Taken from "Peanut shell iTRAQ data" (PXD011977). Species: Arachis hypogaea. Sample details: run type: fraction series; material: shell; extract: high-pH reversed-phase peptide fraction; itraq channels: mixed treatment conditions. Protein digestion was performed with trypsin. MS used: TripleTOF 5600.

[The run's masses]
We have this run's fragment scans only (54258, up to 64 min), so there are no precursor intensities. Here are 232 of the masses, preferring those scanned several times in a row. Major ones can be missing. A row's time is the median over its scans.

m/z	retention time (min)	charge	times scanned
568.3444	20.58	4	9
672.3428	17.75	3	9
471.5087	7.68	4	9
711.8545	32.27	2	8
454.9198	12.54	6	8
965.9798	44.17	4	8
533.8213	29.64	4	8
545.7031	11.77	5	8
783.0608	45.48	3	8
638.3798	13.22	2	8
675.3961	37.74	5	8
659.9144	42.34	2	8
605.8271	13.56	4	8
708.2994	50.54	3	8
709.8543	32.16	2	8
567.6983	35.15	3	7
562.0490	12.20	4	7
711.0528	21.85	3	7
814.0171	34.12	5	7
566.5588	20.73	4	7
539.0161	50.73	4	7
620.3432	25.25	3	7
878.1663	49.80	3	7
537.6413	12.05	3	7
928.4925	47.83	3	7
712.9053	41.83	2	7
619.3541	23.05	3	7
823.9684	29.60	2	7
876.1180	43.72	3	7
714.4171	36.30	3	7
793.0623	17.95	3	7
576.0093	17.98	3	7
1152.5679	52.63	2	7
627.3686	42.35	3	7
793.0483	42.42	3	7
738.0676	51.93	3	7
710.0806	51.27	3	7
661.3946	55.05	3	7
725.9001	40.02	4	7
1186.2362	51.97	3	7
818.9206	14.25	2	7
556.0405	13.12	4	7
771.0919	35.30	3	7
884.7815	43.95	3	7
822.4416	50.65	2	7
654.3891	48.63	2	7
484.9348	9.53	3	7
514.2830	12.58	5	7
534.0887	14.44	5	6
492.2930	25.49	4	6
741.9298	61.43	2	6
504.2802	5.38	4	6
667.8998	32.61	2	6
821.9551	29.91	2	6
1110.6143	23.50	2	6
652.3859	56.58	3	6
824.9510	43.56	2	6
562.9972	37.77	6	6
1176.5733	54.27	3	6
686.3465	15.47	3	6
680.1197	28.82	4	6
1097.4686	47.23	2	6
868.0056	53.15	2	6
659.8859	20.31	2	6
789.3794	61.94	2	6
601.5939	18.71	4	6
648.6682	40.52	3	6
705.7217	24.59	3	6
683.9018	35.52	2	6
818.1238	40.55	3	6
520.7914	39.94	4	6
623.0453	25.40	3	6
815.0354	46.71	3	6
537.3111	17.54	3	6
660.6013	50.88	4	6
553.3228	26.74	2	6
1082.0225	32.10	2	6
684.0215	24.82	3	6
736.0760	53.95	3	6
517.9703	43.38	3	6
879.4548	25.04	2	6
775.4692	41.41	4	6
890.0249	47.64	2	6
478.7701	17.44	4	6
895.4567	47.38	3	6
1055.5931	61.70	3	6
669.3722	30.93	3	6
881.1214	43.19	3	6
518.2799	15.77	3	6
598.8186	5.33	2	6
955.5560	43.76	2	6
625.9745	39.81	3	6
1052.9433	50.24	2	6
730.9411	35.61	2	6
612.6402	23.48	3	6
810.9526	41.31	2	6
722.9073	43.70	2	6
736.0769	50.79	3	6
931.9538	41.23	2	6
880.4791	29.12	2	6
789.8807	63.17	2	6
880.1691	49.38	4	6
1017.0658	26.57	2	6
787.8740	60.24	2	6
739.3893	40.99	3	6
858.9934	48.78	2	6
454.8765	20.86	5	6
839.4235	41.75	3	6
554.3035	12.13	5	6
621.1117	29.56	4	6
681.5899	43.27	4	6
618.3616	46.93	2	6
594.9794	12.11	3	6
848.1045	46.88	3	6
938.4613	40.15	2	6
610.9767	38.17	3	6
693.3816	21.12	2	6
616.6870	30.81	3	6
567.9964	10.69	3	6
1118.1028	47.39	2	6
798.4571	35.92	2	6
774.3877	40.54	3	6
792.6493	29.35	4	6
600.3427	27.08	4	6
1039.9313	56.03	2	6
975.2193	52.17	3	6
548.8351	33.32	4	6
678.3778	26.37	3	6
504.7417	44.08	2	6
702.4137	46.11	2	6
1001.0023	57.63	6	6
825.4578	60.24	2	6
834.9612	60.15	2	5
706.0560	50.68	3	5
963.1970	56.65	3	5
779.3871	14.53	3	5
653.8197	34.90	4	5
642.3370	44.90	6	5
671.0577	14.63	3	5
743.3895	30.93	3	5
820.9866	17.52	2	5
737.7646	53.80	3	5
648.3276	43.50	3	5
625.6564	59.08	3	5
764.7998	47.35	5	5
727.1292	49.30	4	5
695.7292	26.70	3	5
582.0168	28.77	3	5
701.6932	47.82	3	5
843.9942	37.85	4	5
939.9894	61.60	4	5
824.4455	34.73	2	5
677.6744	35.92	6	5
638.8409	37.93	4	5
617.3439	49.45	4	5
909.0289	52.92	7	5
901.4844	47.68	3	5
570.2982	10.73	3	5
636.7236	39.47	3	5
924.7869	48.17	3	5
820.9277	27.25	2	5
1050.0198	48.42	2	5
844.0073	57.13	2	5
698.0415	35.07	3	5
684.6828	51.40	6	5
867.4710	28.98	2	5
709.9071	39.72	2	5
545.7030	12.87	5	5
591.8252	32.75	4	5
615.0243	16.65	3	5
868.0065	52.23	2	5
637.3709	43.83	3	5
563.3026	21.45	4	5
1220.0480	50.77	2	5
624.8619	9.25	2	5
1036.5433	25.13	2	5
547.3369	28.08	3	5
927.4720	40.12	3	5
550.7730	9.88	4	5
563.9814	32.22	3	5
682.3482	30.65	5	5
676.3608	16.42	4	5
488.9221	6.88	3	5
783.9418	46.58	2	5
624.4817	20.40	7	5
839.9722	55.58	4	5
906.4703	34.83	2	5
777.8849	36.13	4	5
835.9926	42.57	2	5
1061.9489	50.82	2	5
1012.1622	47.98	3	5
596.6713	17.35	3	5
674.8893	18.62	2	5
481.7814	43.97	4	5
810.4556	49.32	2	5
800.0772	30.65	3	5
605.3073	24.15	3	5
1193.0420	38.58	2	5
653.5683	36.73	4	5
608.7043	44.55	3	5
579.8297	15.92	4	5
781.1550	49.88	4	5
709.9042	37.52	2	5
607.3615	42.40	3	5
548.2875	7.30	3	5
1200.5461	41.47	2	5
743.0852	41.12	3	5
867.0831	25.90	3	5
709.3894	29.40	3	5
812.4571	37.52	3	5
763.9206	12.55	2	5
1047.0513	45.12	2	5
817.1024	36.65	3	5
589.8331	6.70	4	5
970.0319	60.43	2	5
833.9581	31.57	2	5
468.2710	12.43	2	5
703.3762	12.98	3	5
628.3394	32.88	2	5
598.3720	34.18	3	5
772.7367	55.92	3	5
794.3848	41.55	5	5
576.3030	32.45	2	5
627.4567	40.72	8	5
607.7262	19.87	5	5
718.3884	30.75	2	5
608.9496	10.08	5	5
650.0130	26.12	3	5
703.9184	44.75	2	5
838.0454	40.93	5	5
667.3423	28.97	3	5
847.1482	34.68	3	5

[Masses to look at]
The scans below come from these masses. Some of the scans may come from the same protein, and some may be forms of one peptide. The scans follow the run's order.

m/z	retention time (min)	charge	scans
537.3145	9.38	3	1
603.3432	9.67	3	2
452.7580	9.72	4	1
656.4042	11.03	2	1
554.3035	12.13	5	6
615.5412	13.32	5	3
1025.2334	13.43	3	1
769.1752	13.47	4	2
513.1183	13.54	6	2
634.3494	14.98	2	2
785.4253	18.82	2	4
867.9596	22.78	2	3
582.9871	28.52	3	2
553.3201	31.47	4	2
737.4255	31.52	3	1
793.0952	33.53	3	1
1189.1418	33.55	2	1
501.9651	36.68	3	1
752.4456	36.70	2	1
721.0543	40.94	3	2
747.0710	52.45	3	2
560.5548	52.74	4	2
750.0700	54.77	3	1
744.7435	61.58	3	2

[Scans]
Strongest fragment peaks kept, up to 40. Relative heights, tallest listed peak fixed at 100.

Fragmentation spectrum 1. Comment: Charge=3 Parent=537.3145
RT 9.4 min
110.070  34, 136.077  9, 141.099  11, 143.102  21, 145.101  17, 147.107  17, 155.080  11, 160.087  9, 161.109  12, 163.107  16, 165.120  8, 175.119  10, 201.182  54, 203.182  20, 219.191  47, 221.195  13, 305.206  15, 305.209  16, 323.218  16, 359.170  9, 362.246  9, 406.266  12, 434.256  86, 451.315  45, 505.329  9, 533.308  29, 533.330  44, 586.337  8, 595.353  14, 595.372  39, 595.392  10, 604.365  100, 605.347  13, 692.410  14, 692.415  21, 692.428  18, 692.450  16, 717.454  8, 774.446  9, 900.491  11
Annotated peaks:
mz,ion
451.315,y1
595.372,y3
692.428,y4
434.256,b1
533.330,b2
604.365,b3
717.454,b4
406.266,a1
505.329,a2
Interpretation: (+304.21)-EVALGGSPGSK(+304.21)
Match confidence: secure

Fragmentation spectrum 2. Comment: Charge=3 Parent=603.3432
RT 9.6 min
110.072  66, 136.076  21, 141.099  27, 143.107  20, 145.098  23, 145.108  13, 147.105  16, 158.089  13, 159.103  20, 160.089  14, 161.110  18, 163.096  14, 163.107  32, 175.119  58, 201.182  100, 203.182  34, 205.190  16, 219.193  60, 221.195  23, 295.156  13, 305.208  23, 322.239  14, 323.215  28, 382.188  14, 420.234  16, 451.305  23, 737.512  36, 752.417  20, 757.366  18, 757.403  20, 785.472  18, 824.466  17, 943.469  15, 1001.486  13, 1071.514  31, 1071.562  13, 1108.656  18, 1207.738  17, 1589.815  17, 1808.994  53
Annotated peaks:
mz,ion
175.119,y1
1071.514,y10
737.512,b1
1207.738,b6
110.072,imm(H)
Interpretation: (+304.21)-K(+304.21)AGWGVMASHR
Match confidence: secure

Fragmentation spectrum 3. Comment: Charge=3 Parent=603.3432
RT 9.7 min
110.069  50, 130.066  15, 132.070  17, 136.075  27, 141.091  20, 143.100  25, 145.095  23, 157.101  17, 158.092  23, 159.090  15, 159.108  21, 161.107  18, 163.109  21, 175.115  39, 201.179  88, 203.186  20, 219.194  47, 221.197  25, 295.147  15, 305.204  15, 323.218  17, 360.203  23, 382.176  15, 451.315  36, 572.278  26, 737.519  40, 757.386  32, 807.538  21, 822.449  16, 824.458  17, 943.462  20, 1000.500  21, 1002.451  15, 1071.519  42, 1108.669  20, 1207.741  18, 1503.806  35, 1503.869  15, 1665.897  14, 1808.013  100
Same precursor as scan 2 and at about the same time. Recurring here: scan 2's b1, b6 and y10.
Annotated peaks:
mz,ion
757.386,y7
943.462,y8
1071.519,y10
737.519,b1
1108.669,b5
1207.741,b6
158.092,y1-NH3
295.147,y2-NH3
382.176,y3-NH3
110.069,imm(H)
159.090,imm(W)
Interpretation: (+304.21)-K(+304.21)AGWGVMASHR
Match confidence: secure

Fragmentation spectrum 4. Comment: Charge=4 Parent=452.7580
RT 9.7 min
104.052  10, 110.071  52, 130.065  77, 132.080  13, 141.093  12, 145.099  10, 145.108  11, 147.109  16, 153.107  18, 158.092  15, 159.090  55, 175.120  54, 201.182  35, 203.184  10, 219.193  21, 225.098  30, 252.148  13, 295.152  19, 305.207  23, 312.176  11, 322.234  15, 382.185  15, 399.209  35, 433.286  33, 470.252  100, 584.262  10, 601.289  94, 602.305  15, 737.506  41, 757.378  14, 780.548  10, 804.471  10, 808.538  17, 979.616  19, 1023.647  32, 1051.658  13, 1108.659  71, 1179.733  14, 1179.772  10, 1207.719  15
The same neutral mass as scan 2, at another charge and at about the same time. The peaks in common include that scan's b1, b6 and y1.
Annotated peaks:
mz,ion
175.120,y1
312.176,y2
399.209,y3
470.252,y4
601.289,y5
757.378,y7
737.506,b1
808.538,b2
433.286,b3^2+
1051.658,b4
1108.659,b5
1207.719,b6
158.092,y1-NH3
295.152,y2-NH3
382.185,y3-NH3
584.262,y5-NH3
780.548,a2
1023.647,a4
1179.733,a6
225.098,int SH
104.052,imm(M)
110.071,imm(H)
159.090,imm(W)
Interpretation: (+304.21)-K(+304.21)AGWGVMASHR
Match confidence: secure

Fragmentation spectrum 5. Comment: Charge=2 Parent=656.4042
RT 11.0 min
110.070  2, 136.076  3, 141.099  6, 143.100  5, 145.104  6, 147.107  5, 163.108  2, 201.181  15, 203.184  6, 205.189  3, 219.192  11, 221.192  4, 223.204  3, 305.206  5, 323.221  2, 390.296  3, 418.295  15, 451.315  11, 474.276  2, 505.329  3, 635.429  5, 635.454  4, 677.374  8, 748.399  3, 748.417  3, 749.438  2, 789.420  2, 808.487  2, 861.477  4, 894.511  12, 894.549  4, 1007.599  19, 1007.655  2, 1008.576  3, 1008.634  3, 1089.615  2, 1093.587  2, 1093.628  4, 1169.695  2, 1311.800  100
Annotated peaks:
mz,ion
451.315,y1
635.429,y3
894.511,y6
418.295,b1
505.329,b2
677.374,b4
748.417,b5
861.477,b6
390.296,a1
1311.800,p
Interpretation: (+304.21)-ISGDALK(+304.21)
Match confidence: probable

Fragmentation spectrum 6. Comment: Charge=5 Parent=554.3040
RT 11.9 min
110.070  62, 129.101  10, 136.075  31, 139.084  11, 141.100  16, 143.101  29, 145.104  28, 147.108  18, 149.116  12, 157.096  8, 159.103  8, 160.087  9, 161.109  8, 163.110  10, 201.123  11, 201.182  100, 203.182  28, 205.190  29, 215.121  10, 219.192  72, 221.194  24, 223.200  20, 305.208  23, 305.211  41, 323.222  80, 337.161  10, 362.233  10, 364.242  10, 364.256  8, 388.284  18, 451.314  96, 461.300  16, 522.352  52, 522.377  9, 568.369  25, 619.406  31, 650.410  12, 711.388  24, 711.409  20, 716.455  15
Annotated peaks:
mz,ion
451.314,y1
522.352,y2
650.410,y4
711.388,b3
568.369,a2
136.075,imm(Y)
305.211,tag ion
Interpretation: (+304.21)-KYDLNFK(+304.21)EENNNGAAK(+304.21)
Match confidence: outside chance
Close rivals: K(+304.21)YDLNFK(+304.21)EENNNGAAK(+304.21) - outside chance
The peaks do not settle the modification site.

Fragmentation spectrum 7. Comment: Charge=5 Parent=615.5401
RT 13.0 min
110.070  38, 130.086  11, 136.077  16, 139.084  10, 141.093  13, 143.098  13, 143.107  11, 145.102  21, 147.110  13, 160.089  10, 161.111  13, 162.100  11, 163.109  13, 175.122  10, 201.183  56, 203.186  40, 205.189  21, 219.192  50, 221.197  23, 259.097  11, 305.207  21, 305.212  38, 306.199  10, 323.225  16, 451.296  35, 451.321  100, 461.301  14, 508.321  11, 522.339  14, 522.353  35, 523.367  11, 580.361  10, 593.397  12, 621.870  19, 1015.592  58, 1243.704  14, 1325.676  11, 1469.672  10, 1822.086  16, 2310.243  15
Annotated peaks:
mz,ion
451.321,y1
522.353,y2
593.397,y3
1015.592,b3
621.870,b5^2+
1822.086,b7
136.077,imm(Y)
305.212,tag ion
Interpretation: (+304.21)-K(+304.21)YDLNFK(+304.21)EEN(+0.98)NN(+0.98)GAAK(+304.21)
Match confidence: outside chance
Close rivals: (+304.21)-K(+304.21)YDLNFK(+304.21)EENN(+0.98)N(+0.98)GAAK(+304.21) - outside chance; (+304.21)-K(+304.21)YDLNFK(+304.21)EEN(+0.98)N(+0.98)NGAAK(+304.21) - outside chance; (+304.21)-K(+304.21)YDLNFK(+304.21)EEN(+0.98)NNGAAK(+304.21) via the M+1 peak - outside chance

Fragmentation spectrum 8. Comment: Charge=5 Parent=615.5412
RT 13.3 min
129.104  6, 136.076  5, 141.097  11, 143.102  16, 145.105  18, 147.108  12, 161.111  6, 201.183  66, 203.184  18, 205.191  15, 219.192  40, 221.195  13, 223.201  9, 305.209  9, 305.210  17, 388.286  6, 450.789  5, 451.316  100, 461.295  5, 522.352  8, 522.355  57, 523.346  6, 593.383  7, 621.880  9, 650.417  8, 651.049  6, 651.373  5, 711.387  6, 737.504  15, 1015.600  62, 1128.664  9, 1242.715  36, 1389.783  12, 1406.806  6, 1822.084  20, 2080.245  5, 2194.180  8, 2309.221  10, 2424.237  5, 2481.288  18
Annotated peaks:
mz,ion
451.316,y1
522.355,y2
593.383,y3
650.417,y4
737.504,b1
450.789,b2^2+
1015.600,b3
1128.664,b4
1242.715,b5
621.880,b5^2+
1389.783,b6
1822.084,b7
651.049,b8^3+
2309.221,b11
2424.237,b12
2481.288,b13
136.076,imm(Y)
305.210,tag ion
Interpretation: (+304.21)-K(+304.21)YDLNFK(+304.21)EEN(+0.98)NN(+0.98)GAAK(+304.21)
Match confidence: uncertain
Close rivals: (+304.21)-K(+304.21)YDLNFK(+304.21)EENN(+0.98)N(+0.98)GAAK(+304.21) - outside chance; (+304.21)-K(+304.21)YDLNFK(+304.21)EENNN(+0.98)GAAK(+304.21) via the M+1 peak - outside chance; (+304.21)-K(+304.21)YDLNFK(+304.21)EEN(+0.98)N(+0.98)NGAAK(+304.21) - outside chance

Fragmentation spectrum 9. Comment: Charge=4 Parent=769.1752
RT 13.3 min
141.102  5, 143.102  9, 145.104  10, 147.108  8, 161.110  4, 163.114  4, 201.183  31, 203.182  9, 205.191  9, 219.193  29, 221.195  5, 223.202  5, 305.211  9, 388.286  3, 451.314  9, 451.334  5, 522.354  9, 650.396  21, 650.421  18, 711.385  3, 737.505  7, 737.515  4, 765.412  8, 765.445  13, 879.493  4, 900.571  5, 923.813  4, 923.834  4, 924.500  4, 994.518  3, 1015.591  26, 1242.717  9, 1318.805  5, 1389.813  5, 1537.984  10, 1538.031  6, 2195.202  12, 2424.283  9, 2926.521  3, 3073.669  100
Annotated peaks:
mz,ion
451.314,y1
522.354,y2
650.421,y4
765.445,y5
879.493,y6
994.518,y7
737.515,b1
900.571,b2
1015.591,b3
1242.717,b5
1389.813,b6
2195.202,b10
2424.283,b12
305.211,tag ion
Interpretation: (+304.21)-K(+304.21)YDLNFK(+304.21)EEN(+0.98)NN(+0.98)GAAK(+304.21)
Match confidence: favoured
Close rivals: (+304.21)-K(+304.21)YDLNFK(+304.21)EENN(+0.98)N(+0.98)GAAK(+304.21) - outside chance
The peaks do not settle the modification site.

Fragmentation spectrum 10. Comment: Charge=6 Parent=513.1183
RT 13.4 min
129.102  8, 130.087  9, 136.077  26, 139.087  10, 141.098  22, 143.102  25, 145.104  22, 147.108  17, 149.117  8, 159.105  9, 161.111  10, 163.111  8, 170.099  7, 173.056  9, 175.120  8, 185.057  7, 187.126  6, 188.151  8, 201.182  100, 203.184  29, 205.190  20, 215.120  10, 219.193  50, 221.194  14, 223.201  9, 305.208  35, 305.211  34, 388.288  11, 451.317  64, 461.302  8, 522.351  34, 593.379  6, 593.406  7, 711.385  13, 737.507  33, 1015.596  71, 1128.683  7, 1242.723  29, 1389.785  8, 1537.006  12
Annotated peaks:
mz,ion
451.317,y1
522.351,y2
737.507,b1
1015.596,b3
1128.683,b4
1242.723,b5
1389.785,b6
136.077,imm(Y)
305.211,tag ion
Interpretation: (+304.21)-K(+304.21)YDLNFK(+304.21)EEN(+0.98)NN(+0.98)GAAK(+304.21)
Match confidence: outside chance
Close rivals: (+304.21)-K(+304.21)YDLNFK(+304.21)EENN(+0.98)N(+0.98)GAAK(+304.21) - outside chance; (+304.21)-K(+304.21)YDLNFK(+304.21)EENNN(+0.98)GAAK(+304.21) via the M+1 peak - outside chance; (+304.21)-K(+304.21)YDLNFK(+304.21)EEN(+0.98)N(+0.98)NGAAK(+304.21) - outside chance

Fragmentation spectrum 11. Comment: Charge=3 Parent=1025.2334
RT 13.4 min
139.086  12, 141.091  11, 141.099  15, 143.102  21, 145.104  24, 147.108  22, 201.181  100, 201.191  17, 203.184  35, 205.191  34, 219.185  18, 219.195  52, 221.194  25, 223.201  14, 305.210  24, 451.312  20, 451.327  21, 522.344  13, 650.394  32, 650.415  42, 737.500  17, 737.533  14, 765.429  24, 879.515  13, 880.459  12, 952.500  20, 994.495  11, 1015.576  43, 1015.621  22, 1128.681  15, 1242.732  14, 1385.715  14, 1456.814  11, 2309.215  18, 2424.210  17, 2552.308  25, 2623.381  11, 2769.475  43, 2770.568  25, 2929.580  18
Annotated peaks:
mz,ion
451.312,y1
522.344,y2
650.415,y4
765.429,y5
880.459,y6
994.495,y7
737.500,b1
1015.621,b3
1128.681,b4
1242.732,b5
2309.215,b11
2424.210,b12
2552.308,b14
2623.381,b15
305.210,tag ion
Interpretation: (+304.21)-K(+304.21)YDLNFK(+304.21)EENN(+0.98)N(+0.98)GAAK(+304.21)
Match confidence: secure

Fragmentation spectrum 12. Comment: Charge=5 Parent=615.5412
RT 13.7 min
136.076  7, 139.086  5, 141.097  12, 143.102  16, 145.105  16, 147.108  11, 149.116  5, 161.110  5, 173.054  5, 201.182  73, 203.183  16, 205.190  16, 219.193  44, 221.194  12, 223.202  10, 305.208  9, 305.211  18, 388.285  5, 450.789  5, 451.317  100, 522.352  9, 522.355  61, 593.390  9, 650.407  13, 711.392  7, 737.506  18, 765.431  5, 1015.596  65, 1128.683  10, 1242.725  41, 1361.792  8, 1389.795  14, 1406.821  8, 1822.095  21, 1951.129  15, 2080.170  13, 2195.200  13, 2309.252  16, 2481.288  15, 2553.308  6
Annotated peaks:
mz,ion
451.317,y1
522.355,y2
593.390,y3
650.407,y4
765.431,y5
737.506,b1
450.789,b2^2+
1015.596,b3
1128.683,b4
1242.725,b5
1389.795,b6
1822.095,b7
1951.129,b8
2080.170,b9
2195.200,b10
2309.252,b11
2481.288,b13
1361.792,a6
173.054,int N(+0.98)G
136.076,imm(Y)
305.211,tag ion
Interpretation: (+304.21)-K(+304.21)YDLNFK(+304.21)EEN(+0.98)NN(+0.98)GAAK(+304.21)
Match confidence: uncertain
Close rivals: (+304.21)-K(+304.21)YDLNFK(+304.21)EENN(+0.98)N(+0.98)GAAK(+304.21) - outside chance; (+304.21)-K(+304.21)YDLNFK(+304.21)EENNN(+0.98)GAAK(+304.21) via the M+1 peak - outside chance

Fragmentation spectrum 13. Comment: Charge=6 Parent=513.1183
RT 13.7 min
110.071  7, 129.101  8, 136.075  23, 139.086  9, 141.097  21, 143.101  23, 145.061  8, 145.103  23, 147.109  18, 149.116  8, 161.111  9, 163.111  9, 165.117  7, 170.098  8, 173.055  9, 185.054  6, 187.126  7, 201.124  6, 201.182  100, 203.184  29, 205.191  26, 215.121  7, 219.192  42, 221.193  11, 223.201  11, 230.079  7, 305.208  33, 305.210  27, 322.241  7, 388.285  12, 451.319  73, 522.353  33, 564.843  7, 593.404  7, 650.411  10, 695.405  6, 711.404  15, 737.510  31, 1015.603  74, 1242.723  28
Annotated peaks:
mz,ion
451.319,y1
522.353,y2
650.411,y4
737.510,b1
1015.603,b3
564.843,b4^2+
1242.723,b5
695.405,b6^2+
136.075,imm(Y)
305.210,tag ion
Interpretation: (+304.21)-K(+304.21)YDLNFK(+304.21)EEN(+0.98)NN(+0.98)GAAK(+304.21)
Match confidence: uncertain
Close rivals: (+304.21)-K(+304.21)YDLNFK(+304.21)EENN(+0.98)N(+0.98)GAAK(+304.21) - outside chance; (+304.21)-K(+304.21)YDLNFK(+304.21)EENNN(+0.98)GAAK(+304.21) via the M+1 peak - outside chance; (+304.21)-K(+304.21)YDLNFK(+304.21)EEN(+0.98)N(+0.98)NGAAK(+304.21) - outside chance

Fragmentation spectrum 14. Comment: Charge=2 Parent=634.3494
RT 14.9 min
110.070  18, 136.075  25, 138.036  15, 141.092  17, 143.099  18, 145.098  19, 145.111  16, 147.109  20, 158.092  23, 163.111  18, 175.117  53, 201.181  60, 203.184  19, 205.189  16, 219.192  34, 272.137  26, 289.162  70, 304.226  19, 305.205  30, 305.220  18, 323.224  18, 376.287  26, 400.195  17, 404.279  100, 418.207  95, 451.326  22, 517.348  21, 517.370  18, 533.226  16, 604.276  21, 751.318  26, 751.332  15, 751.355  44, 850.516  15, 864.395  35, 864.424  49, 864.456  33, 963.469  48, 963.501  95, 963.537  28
Annotated peaks:
mz,ion
175.117,y1
289.162,y2
418.207,y3
533.226,y4
604.276,y5
751.332,y6
864.424,y7
404.279,b1
517.370,b2
158.092,y1-NH3
272.137,y2-NH3
400.195,y3-H2O
376.287,a1
Interpretation: (+304.21)-VIFADENR
Match confidence: secure

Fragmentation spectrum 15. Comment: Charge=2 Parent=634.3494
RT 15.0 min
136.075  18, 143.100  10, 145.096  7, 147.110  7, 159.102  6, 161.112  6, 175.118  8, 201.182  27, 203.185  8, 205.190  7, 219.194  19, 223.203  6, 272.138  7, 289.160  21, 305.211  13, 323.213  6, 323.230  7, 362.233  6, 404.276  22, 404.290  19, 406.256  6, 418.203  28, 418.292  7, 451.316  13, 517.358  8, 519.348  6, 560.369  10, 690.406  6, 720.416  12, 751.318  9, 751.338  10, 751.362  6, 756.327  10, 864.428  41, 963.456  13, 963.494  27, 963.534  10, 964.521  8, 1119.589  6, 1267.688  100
Same precursor as scan 14 and at about the same time. The peaks in common include scan 14's b1, b2, y1, y2, y3, y6 and y7.
Annotated peaks:
mz,ion
175.118,y1
289.160,y2
418.203,y3
751.338,y6
864.428,y7
404.276,b1
517.358,b2
272.138,y2-NH3
1267.688,p
305.211,tag ion
Interpretation: (+304.21)-VIFADENR
Match confidence: secure

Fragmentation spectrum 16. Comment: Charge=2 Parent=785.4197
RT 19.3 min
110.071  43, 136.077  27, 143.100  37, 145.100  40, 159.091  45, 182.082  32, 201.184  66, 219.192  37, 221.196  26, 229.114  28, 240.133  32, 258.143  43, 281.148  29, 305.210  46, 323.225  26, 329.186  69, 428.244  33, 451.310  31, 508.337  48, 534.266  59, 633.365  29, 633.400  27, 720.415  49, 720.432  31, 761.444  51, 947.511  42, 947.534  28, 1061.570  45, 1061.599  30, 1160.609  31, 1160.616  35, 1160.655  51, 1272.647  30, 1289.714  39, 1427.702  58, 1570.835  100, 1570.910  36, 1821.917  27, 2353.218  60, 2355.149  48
Annotated peaks:
mz,ion
182.082,y1
281.148,y2
761.444,b4
947.534,b5
1061.570,b6
1160.655,b7
1272.647,b8-NH3
136.077,imm(Y)
159.091,imm(W)
Interpretation: K(+304.21)AEQWNVEVY
Match confidence: probable

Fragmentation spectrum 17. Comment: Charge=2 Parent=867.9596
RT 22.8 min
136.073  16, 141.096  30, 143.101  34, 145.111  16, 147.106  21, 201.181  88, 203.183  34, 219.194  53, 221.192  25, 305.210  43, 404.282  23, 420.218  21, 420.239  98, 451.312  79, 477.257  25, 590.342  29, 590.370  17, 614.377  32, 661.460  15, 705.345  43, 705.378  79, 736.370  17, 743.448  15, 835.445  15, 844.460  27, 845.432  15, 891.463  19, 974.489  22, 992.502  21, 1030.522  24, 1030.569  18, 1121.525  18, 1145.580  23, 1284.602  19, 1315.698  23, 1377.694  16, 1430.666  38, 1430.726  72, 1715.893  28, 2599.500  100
Annotated peaks:
mz,ion
451.312,y1
614.377,y2
844.460,y4
1030.569,y5
1145.580,y6
1315.698,y8
420.239,b1
477.257,b2
590.342,b3
705.378,b4
891.463,b5
992.502,b6
1121.525,b7
1284.602,b8
974.489,b6-H2O
136.073,imm(Y)
305.210,tag ion
Interpretation: (+304.21)-DGIDWTEYK(+304.21)
Match confidence: secure

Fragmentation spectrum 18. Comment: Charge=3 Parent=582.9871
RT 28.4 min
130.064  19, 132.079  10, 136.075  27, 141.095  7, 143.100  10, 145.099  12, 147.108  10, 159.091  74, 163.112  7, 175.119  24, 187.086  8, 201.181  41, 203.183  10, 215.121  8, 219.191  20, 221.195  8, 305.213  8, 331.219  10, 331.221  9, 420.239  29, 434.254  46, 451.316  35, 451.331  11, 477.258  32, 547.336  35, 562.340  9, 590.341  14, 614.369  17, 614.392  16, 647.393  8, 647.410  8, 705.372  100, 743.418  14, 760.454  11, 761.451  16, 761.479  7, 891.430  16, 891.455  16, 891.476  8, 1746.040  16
Annotated peaks:
mz,ion
451.316,y1
614.392,y2
743.418,y3
420.239,b1
477.258,b2
590.341,b3
705.372,b4
891.455,b5
562.340,a3
136.075,imm(Y)
159.091,imm(W)
305.213,tag ion
Interpretation: (+304.21)-DGIDWIEYK(+304.21)
Match confidence: secure

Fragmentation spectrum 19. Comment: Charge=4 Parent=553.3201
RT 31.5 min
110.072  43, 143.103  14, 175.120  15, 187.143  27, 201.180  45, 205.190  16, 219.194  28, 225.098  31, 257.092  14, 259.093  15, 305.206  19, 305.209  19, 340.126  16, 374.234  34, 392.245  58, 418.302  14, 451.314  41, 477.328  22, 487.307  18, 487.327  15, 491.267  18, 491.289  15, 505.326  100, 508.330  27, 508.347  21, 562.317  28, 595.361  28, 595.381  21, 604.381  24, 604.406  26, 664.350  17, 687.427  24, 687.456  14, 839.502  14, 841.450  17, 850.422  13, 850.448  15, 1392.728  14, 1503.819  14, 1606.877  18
Annotated peaks:
mz,ion
451.314,y1
508.347,y2
595.381,y3
839.502,y5
1392.728,y10
1606.877,y12
392.245,b1
505.326,b2
604.406,b3
487.327,b2-H2O
687.427,b4-H2O
477.328,a2
225.098,int SH
340.126,int SHN(+0.98)
110.072,imm(H)
Interpretation: (+304.21)-SLVTLTLSHN(+0.98)MLSGK(+304.21)
Match confidence: favoured
Close rivals: (+304.21)-SLVTLTLSHNMLSGK(+304.21) via the M+1 peak - outside chance
Deamidation and a 13C precursor both add about 1 Da.

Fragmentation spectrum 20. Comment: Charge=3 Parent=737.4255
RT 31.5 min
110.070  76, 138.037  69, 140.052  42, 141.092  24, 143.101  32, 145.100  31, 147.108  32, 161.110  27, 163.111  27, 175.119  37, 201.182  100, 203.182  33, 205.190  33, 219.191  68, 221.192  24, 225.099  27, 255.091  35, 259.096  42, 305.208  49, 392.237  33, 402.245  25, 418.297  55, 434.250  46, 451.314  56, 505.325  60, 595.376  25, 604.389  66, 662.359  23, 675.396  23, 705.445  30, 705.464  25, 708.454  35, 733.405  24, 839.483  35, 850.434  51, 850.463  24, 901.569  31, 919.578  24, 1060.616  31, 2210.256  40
Annotated peaks:
mz,ion
451.314,y1
595.376,y3
708.454,y4
839.483,y5
392.237,b1
505.325,b2
604.389,b3
705.445,b4
919.578,b6
901.569,b6-H2O
2210.256,p
110.070,imm(H)
305.208,tag ion
Interpretation: (+304.21)-SLVTLTLSHN(+0.98)MLSGK(+304.21)
Match confidence: favoured
Close rivals: (+304.21)-SLVTLTLSHNMLSGK(+304.21) via the M+1 peak - outside chance
Deamidation and a 13C precursor both add about 1 Da.

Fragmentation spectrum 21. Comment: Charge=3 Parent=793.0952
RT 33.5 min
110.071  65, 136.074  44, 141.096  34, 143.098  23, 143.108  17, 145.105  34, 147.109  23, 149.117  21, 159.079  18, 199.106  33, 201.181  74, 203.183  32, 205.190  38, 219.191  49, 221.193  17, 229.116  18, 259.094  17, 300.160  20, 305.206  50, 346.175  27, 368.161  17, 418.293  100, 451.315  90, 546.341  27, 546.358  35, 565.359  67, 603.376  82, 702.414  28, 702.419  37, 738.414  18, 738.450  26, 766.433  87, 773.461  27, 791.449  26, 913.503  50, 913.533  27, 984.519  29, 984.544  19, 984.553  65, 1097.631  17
Annotated peaks:
mz,ion
451.315,y1
565.359,y2
702.419,y3
773.461,y4
418.293,b1
546.358,b2
603.376,b3
766.433,b4
913.503,b5
984.544,b6
1097.631,b7
229.116,int ID
368.161,int GYF
110.071,imm(H)
136.074,imm(Y)
Interpretation: (+304.21)-LQGYFAIDASSFAHNK(+304.21)
Match confidence: secure

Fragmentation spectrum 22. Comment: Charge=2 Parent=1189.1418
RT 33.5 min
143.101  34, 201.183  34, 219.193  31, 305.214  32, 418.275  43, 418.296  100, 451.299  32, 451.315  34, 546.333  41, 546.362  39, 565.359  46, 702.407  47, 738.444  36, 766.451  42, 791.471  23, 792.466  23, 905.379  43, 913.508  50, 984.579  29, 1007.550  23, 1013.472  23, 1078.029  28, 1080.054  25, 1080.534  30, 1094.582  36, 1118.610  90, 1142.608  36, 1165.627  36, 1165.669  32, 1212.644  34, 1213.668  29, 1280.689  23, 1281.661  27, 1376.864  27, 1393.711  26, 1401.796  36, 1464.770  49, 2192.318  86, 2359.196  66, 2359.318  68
The same neutral mass as scan 21, at another charge and at about the same time. Shared peaks include that scan's b1, b2, b5, y1, y2 and y3.
Annotated peaks:
mz,ion
451.315,y1
565.359,y2
702.407,y3
1007.550,y6
1094.582,y7
1165.627,y8
1393.711,y10
1464.770,y11
418.296,b1
546.362,b2
766.451,b4
913.508,b5
1212.644,b8
738.444,a4
305.214,tag ion
Interpretation: (+304.21)-LQGYFAIDASSFAHNK(+304.21)
Match confidence: secure

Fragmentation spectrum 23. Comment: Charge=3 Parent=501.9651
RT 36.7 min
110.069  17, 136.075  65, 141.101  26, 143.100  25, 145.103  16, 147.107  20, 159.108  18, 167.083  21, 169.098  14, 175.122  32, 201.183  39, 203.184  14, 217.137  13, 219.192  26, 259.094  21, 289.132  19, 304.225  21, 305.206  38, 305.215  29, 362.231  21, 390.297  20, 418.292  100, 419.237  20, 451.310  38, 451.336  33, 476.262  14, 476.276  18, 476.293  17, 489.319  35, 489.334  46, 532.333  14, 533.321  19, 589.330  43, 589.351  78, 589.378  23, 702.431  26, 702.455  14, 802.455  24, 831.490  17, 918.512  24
Annotated peaks:
mz,ion
175.122,y1
419.237,y3
532.333,y4
589.351,y5
702.431,y6
831.490,y7
918.512,y8
418.292,b1
489.334,b2
802.455,b5
289.132,y2-NH3
390.297,a1
305.215,tag ion
Interpretation: (+304.21)-IAPSELGILMR
Match confidence: secure

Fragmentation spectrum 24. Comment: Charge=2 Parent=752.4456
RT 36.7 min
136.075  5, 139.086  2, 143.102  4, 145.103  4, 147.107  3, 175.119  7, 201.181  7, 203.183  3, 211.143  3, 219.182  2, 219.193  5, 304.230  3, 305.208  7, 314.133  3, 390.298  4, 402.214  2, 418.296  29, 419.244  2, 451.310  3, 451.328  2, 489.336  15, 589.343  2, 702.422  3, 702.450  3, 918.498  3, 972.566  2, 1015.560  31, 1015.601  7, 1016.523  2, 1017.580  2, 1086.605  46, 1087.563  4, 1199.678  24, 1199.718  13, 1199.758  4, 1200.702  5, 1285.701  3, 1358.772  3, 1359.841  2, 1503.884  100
Same neutral mass as scan 23, in a different charge state and at about the same time. Recurring here: scan 23's b1, b2, y1, y3, y5, y6 and y8.
Annotated peaks:
mz,ion
175.119,y1
419.244,y3
589.343,y5
702.422,y6
918.498,y8
1015.560,y9
1086.605,y10
418.296,b1
489.336,b2
972.566,b7
402.214,y3-NH3
390.298,a1
1503.884,p
314.133,int PSE
Interpretation: (+304.21)-IAPSELGILMR
Match confidence: secure

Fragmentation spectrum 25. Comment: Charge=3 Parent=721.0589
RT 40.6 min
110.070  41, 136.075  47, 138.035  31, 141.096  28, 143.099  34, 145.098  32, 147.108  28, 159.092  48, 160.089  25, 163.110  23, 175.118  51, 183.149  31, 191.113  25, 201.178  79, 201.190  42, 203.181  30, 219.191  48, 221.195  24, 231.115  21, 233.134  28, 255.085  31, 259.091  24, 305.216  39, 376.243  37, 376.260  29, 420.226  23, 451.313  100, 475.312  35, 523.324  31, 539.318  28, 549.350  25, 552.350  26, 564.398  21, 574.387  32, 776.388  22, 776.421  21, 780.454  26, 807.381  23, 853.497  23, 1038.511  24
Annotated peaks: no assignments
Interpretation: no peptide assigned

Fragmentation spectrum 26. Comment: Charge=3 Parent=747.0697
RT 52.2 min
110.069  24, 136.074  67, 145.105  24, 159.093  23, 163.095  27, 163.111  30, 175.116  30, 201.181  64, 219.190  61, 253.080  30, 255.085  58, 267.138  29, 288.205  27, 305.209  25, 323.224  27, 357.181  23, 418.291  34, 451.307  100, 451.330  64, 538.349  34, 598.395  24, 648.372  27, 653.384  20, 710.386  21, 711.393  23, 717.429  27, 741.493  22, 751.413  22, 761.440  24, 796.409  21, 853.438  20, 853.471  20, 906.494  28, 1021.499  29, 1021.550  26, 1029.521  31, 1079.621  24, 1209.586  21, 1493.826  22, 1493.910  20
Annotated peaks:
mz,ion
538.349,y2
653.384,y3
710.386,y4
1029.521,y7
418.291,b1
1079.621,b8-H2O
136.074,imm(Y)
305.209,tag ion
Interpretation: (+304.21)-LYSIASSALGDFGDSK(+304.21)
Match confidence: probable

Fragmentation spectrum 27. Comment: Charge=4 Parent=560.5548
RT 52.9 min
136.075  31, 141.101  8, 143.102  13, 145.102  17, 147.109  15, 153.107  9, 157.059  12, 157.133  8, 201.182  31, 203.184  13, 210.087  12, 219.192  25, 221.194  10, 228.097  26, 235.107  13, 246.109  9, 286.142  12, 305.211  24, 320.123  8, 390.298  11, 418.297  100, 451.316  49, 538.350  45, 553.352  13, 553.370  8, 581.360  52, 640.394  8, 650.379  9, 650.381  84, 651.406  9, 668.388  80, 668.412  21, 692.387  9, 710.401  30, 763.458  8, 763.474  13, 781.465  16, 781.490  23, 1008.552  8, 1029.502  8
The same neutral mass as scan 26, in a different charge state. Recurring here: scan 26's b1, y2, y4 and y7.
Annotated peaks:
mz,ion
451.316,y1
538.350,y2
710.401,y4
1029.502,y7
418.297,b1
581.360,b2
668.388,b3
781.465,b4
692.387,y4-H2O
650.381,b3-H2O
763.458,b4-H2O
1008.552,b7-H2O
390.298,a1
553.370,a2
640.394,a3
228.097,int ASS-H2O
246.109,int ASS
320.123,int GDF
136.075,imm(Y)
305.211,tag ion
Interpretation: (+304.21)-LYSIASSALGDFGDSK(+304.21)
Match confidence: secure

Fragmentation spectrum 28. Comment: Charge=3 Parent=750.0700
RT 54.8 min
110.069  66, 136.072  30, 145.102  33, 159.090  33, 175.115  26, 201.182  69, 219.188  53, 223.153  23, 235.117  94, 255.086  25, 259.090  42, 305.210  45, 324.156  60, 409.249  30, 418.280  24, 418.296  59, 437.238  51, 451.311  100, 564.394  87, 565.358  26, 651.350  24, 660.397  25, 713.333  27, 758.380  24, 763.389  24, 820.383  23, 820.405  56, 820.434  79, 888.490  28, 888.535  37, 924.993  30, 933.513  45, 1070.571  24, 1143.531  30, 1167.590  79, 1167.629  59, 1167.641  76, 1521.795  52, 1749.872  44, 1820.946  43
Annotated peaks:
mz,ion
451.311,y1
564.394,y2
651.350,b3
1143.531,b7
159.090,imm(W)
305.210,tag ion
Interpretation: (+304.21)-M(+15.99)AQYAEELWELLK(+304.21)
Match confidence: uncertain
Close rivals: (+304.21)-LPTNSESNILRC(+57.02)STVPR - outside chance
Another sequence also explains some of the peaks.

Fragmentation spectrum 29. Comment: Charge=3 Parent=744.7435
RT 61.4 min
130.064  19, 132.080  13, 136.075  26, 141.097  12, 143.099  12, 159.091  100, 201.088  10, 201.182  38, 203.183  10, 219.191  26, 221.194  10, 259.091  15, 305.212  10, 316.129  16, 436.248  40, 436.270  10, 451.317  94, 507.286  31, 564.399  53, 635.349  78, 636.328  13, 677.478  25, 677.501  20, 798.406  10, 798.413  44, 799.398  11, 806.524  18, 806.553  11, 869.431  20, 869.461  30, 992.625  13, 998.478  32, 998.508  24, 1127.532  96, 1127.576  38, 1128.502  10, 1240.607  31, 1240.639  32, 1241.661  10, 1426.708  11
Annotated peaks:
mz,ion
451.317,y1
564.399,y2
677.478,y3
806.524,y4
992.625,y5
436.248,b1
507.286,b2
635.349,b3
798.413,b4
869.461,b5
998.478,b6
1127.532,b7
1240.607,b8
1426.708,b9
201.088,int AE
259.091,int EE
316.129,int WE
136.075,imm(Y)
159.091,imm(W)
305.212,tag ion
Interpretation: (+304.21)-MAQYAEELWELLK(+304.21)
Match confidence: secure

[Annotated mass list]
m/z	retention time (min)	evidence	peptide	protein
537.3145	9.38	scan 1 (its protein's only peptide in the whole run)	(+304.21)-EVALGGSPGSK(+304.21)	Transmembrane protein (A0A445DLS6) (rests on one peptide)
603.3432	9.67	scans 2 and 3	(+304.21)-K(+304.21)AGWGVMASHR	phosphopyruvate hydratase (A0A444YP26)
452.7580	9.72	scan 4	(+304.21)-K(+304.21)AGWGVMASHR	phosphopyruvate hydratase (A0A444YP26)
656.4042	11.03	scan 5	(+304.21)-ISGDALK(+304.21)	phosphopyruvate hydratase (A0A444YP26)
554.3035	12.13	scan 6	(+304.21)-KYDLNFK(+304.21)EENNNGAAK(+304.21) (only a guess)	phosphopyruvate hydratase (A0A444YP26), if the peptide is right
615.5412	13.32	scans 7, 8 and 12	(+304.21)-K(+304.21)YDLNFK(+304.21)EEN(+0.98)NN(+0.98)GAAK(+304.21) (modification uncertain)	phosphopyruvate hydratase (A0A444YP26)
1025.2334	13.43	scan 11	(+304.21)-K(+304.21)YDLNFK(+304.21)EENN(+0.98)N(+0.98)GAAK(+304.21)	phosphopyruvate hydratase (A0A444YP26)
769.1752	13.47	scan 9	(+304.21)-K(+304.21)YDLNFK(+304.21)EEN(+0.98)NN(+0.98)GAAK(+304.21) (site uncertain)	phosphopyruvate hydratase (A0A444YP26)
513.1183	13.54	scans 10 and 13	(+304.21)-K(+304.21)YDLNFK(+304.21)EEN(+0.98)NN(+0.98)GAAK(+304.21) (modification uncertain)	phosphopyruvate hydratase (A0A444YP26)
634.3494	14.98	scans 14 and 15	(+304.21)-VIFADENR	Leucine-rich repeat-containing N-terminal plant-type domain-containing protein (A0A445DM99)
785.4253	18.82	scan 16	K(+304.21)AEQWNVEVY	Ferredoxin--NADP reductase, chloroplastic (A0A444WUG6)
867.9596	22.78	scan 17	(+304.21)-DGIDWTEYK(+304.21)	Ferredoxin--NADP reductase, chloroplastic (A0A444WUG6)
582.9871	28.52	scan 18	(+304.21)-DGIDWIEYK(+304.21)	a variant or close relative of Ferredoxin--NADP reductase, chloroplastic (A0A444WUG6)
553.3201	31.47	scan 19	(+304.21)-SLVTLTLSHN(+0.98)MLSGK(+304.21) (uncertain)	Leucine-rich repeat-containing N-terminal plant-type domain-containing protein (A0A445DM99)
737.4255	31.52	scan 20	(+304.21)-SLVTLTLSHN(+0.98)MLSGK(+304.21) (uncertain)	Leucine-rich repeat-containing N-terminal plant-type domain-containing protein (A0A445DM99)
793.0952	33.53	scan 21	(+304.21)-LQGYFAIDASSFAHNK(+304.21)	Leucine-rich repeat-containing N-terminal plant-type domain-containing protein (A0A445DM99)
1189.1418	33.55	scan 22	(+304.21)-LQGYFAIDASSFAHNK(+304.21)	Leucine-rich repeat-containing N-terminal plant-type domain-containing protein (A0A445DM99)
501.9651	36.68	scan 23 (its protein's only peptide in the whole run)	(+304.21)-IAPSELGILMR	EF-hand domain-containing protein (A0A444Z8W2) (rests on one peptide)
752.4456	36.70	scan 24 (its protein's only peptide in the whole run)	(+304.21)-IAPSELGILMR	EF-hand domain-containing protein (A0A444Z8W2) (rests on one peptide)
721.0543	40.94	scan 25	unknown	-
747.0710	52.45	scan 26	(+304.21)-LYSIASSALGDFGDSK(+304.21)	Ferredoxin--NADP reductase, chloroplastic (A0A444WUG6)
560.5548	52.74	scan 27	(+304.21)-LYSIASSALGDFGDSK(+304.21)	Ferredoxin--NADP reductase, chloroplastic (A0A444WUG6)
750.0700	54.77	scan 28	(+304.21)-M(+15.99)AQYAEELWELLK(+304.21) (uncertain)	Ferredoxin--NADP reductase, chloroplastic (A0A444WUG6), if the peptide is right
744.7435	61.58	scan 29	(+304.21)-MAQYAEELWELLK(+304.21)	Ferredoxin--NADP reductase, chloroplastic (A0A444WUG6)

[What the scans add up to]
- Scans 2, 3, 4, 5, 8, 9, 11, 12 and 13: 3 peptides of phosphopyruvate hydratase (Ahy_B06g082926, A0A444YP26). These scans cover residues 262-284 and 371-381 of its 444 residues. Scans 6, 7 and 10 may belong here too.
- Scans 14, 15, 19, 20, 21 and 22: 3 peptides of Leucine-rich repeat-containing N-terminal plant-type domain-containing protein (Ahy_A03g010486, A0A445DM99). These scans cover residues 178-185, 201-215 and 316-331 of its 342 residues.
- Scans 16, 17, 18, 26, 27 and 29: 5 peptides of Ferredoxin--NADP reductase, chloroplastic (Ahy_Scaffold1g107112, A0A444WUG6) or of its close relatives. Scan 28 may belong here too.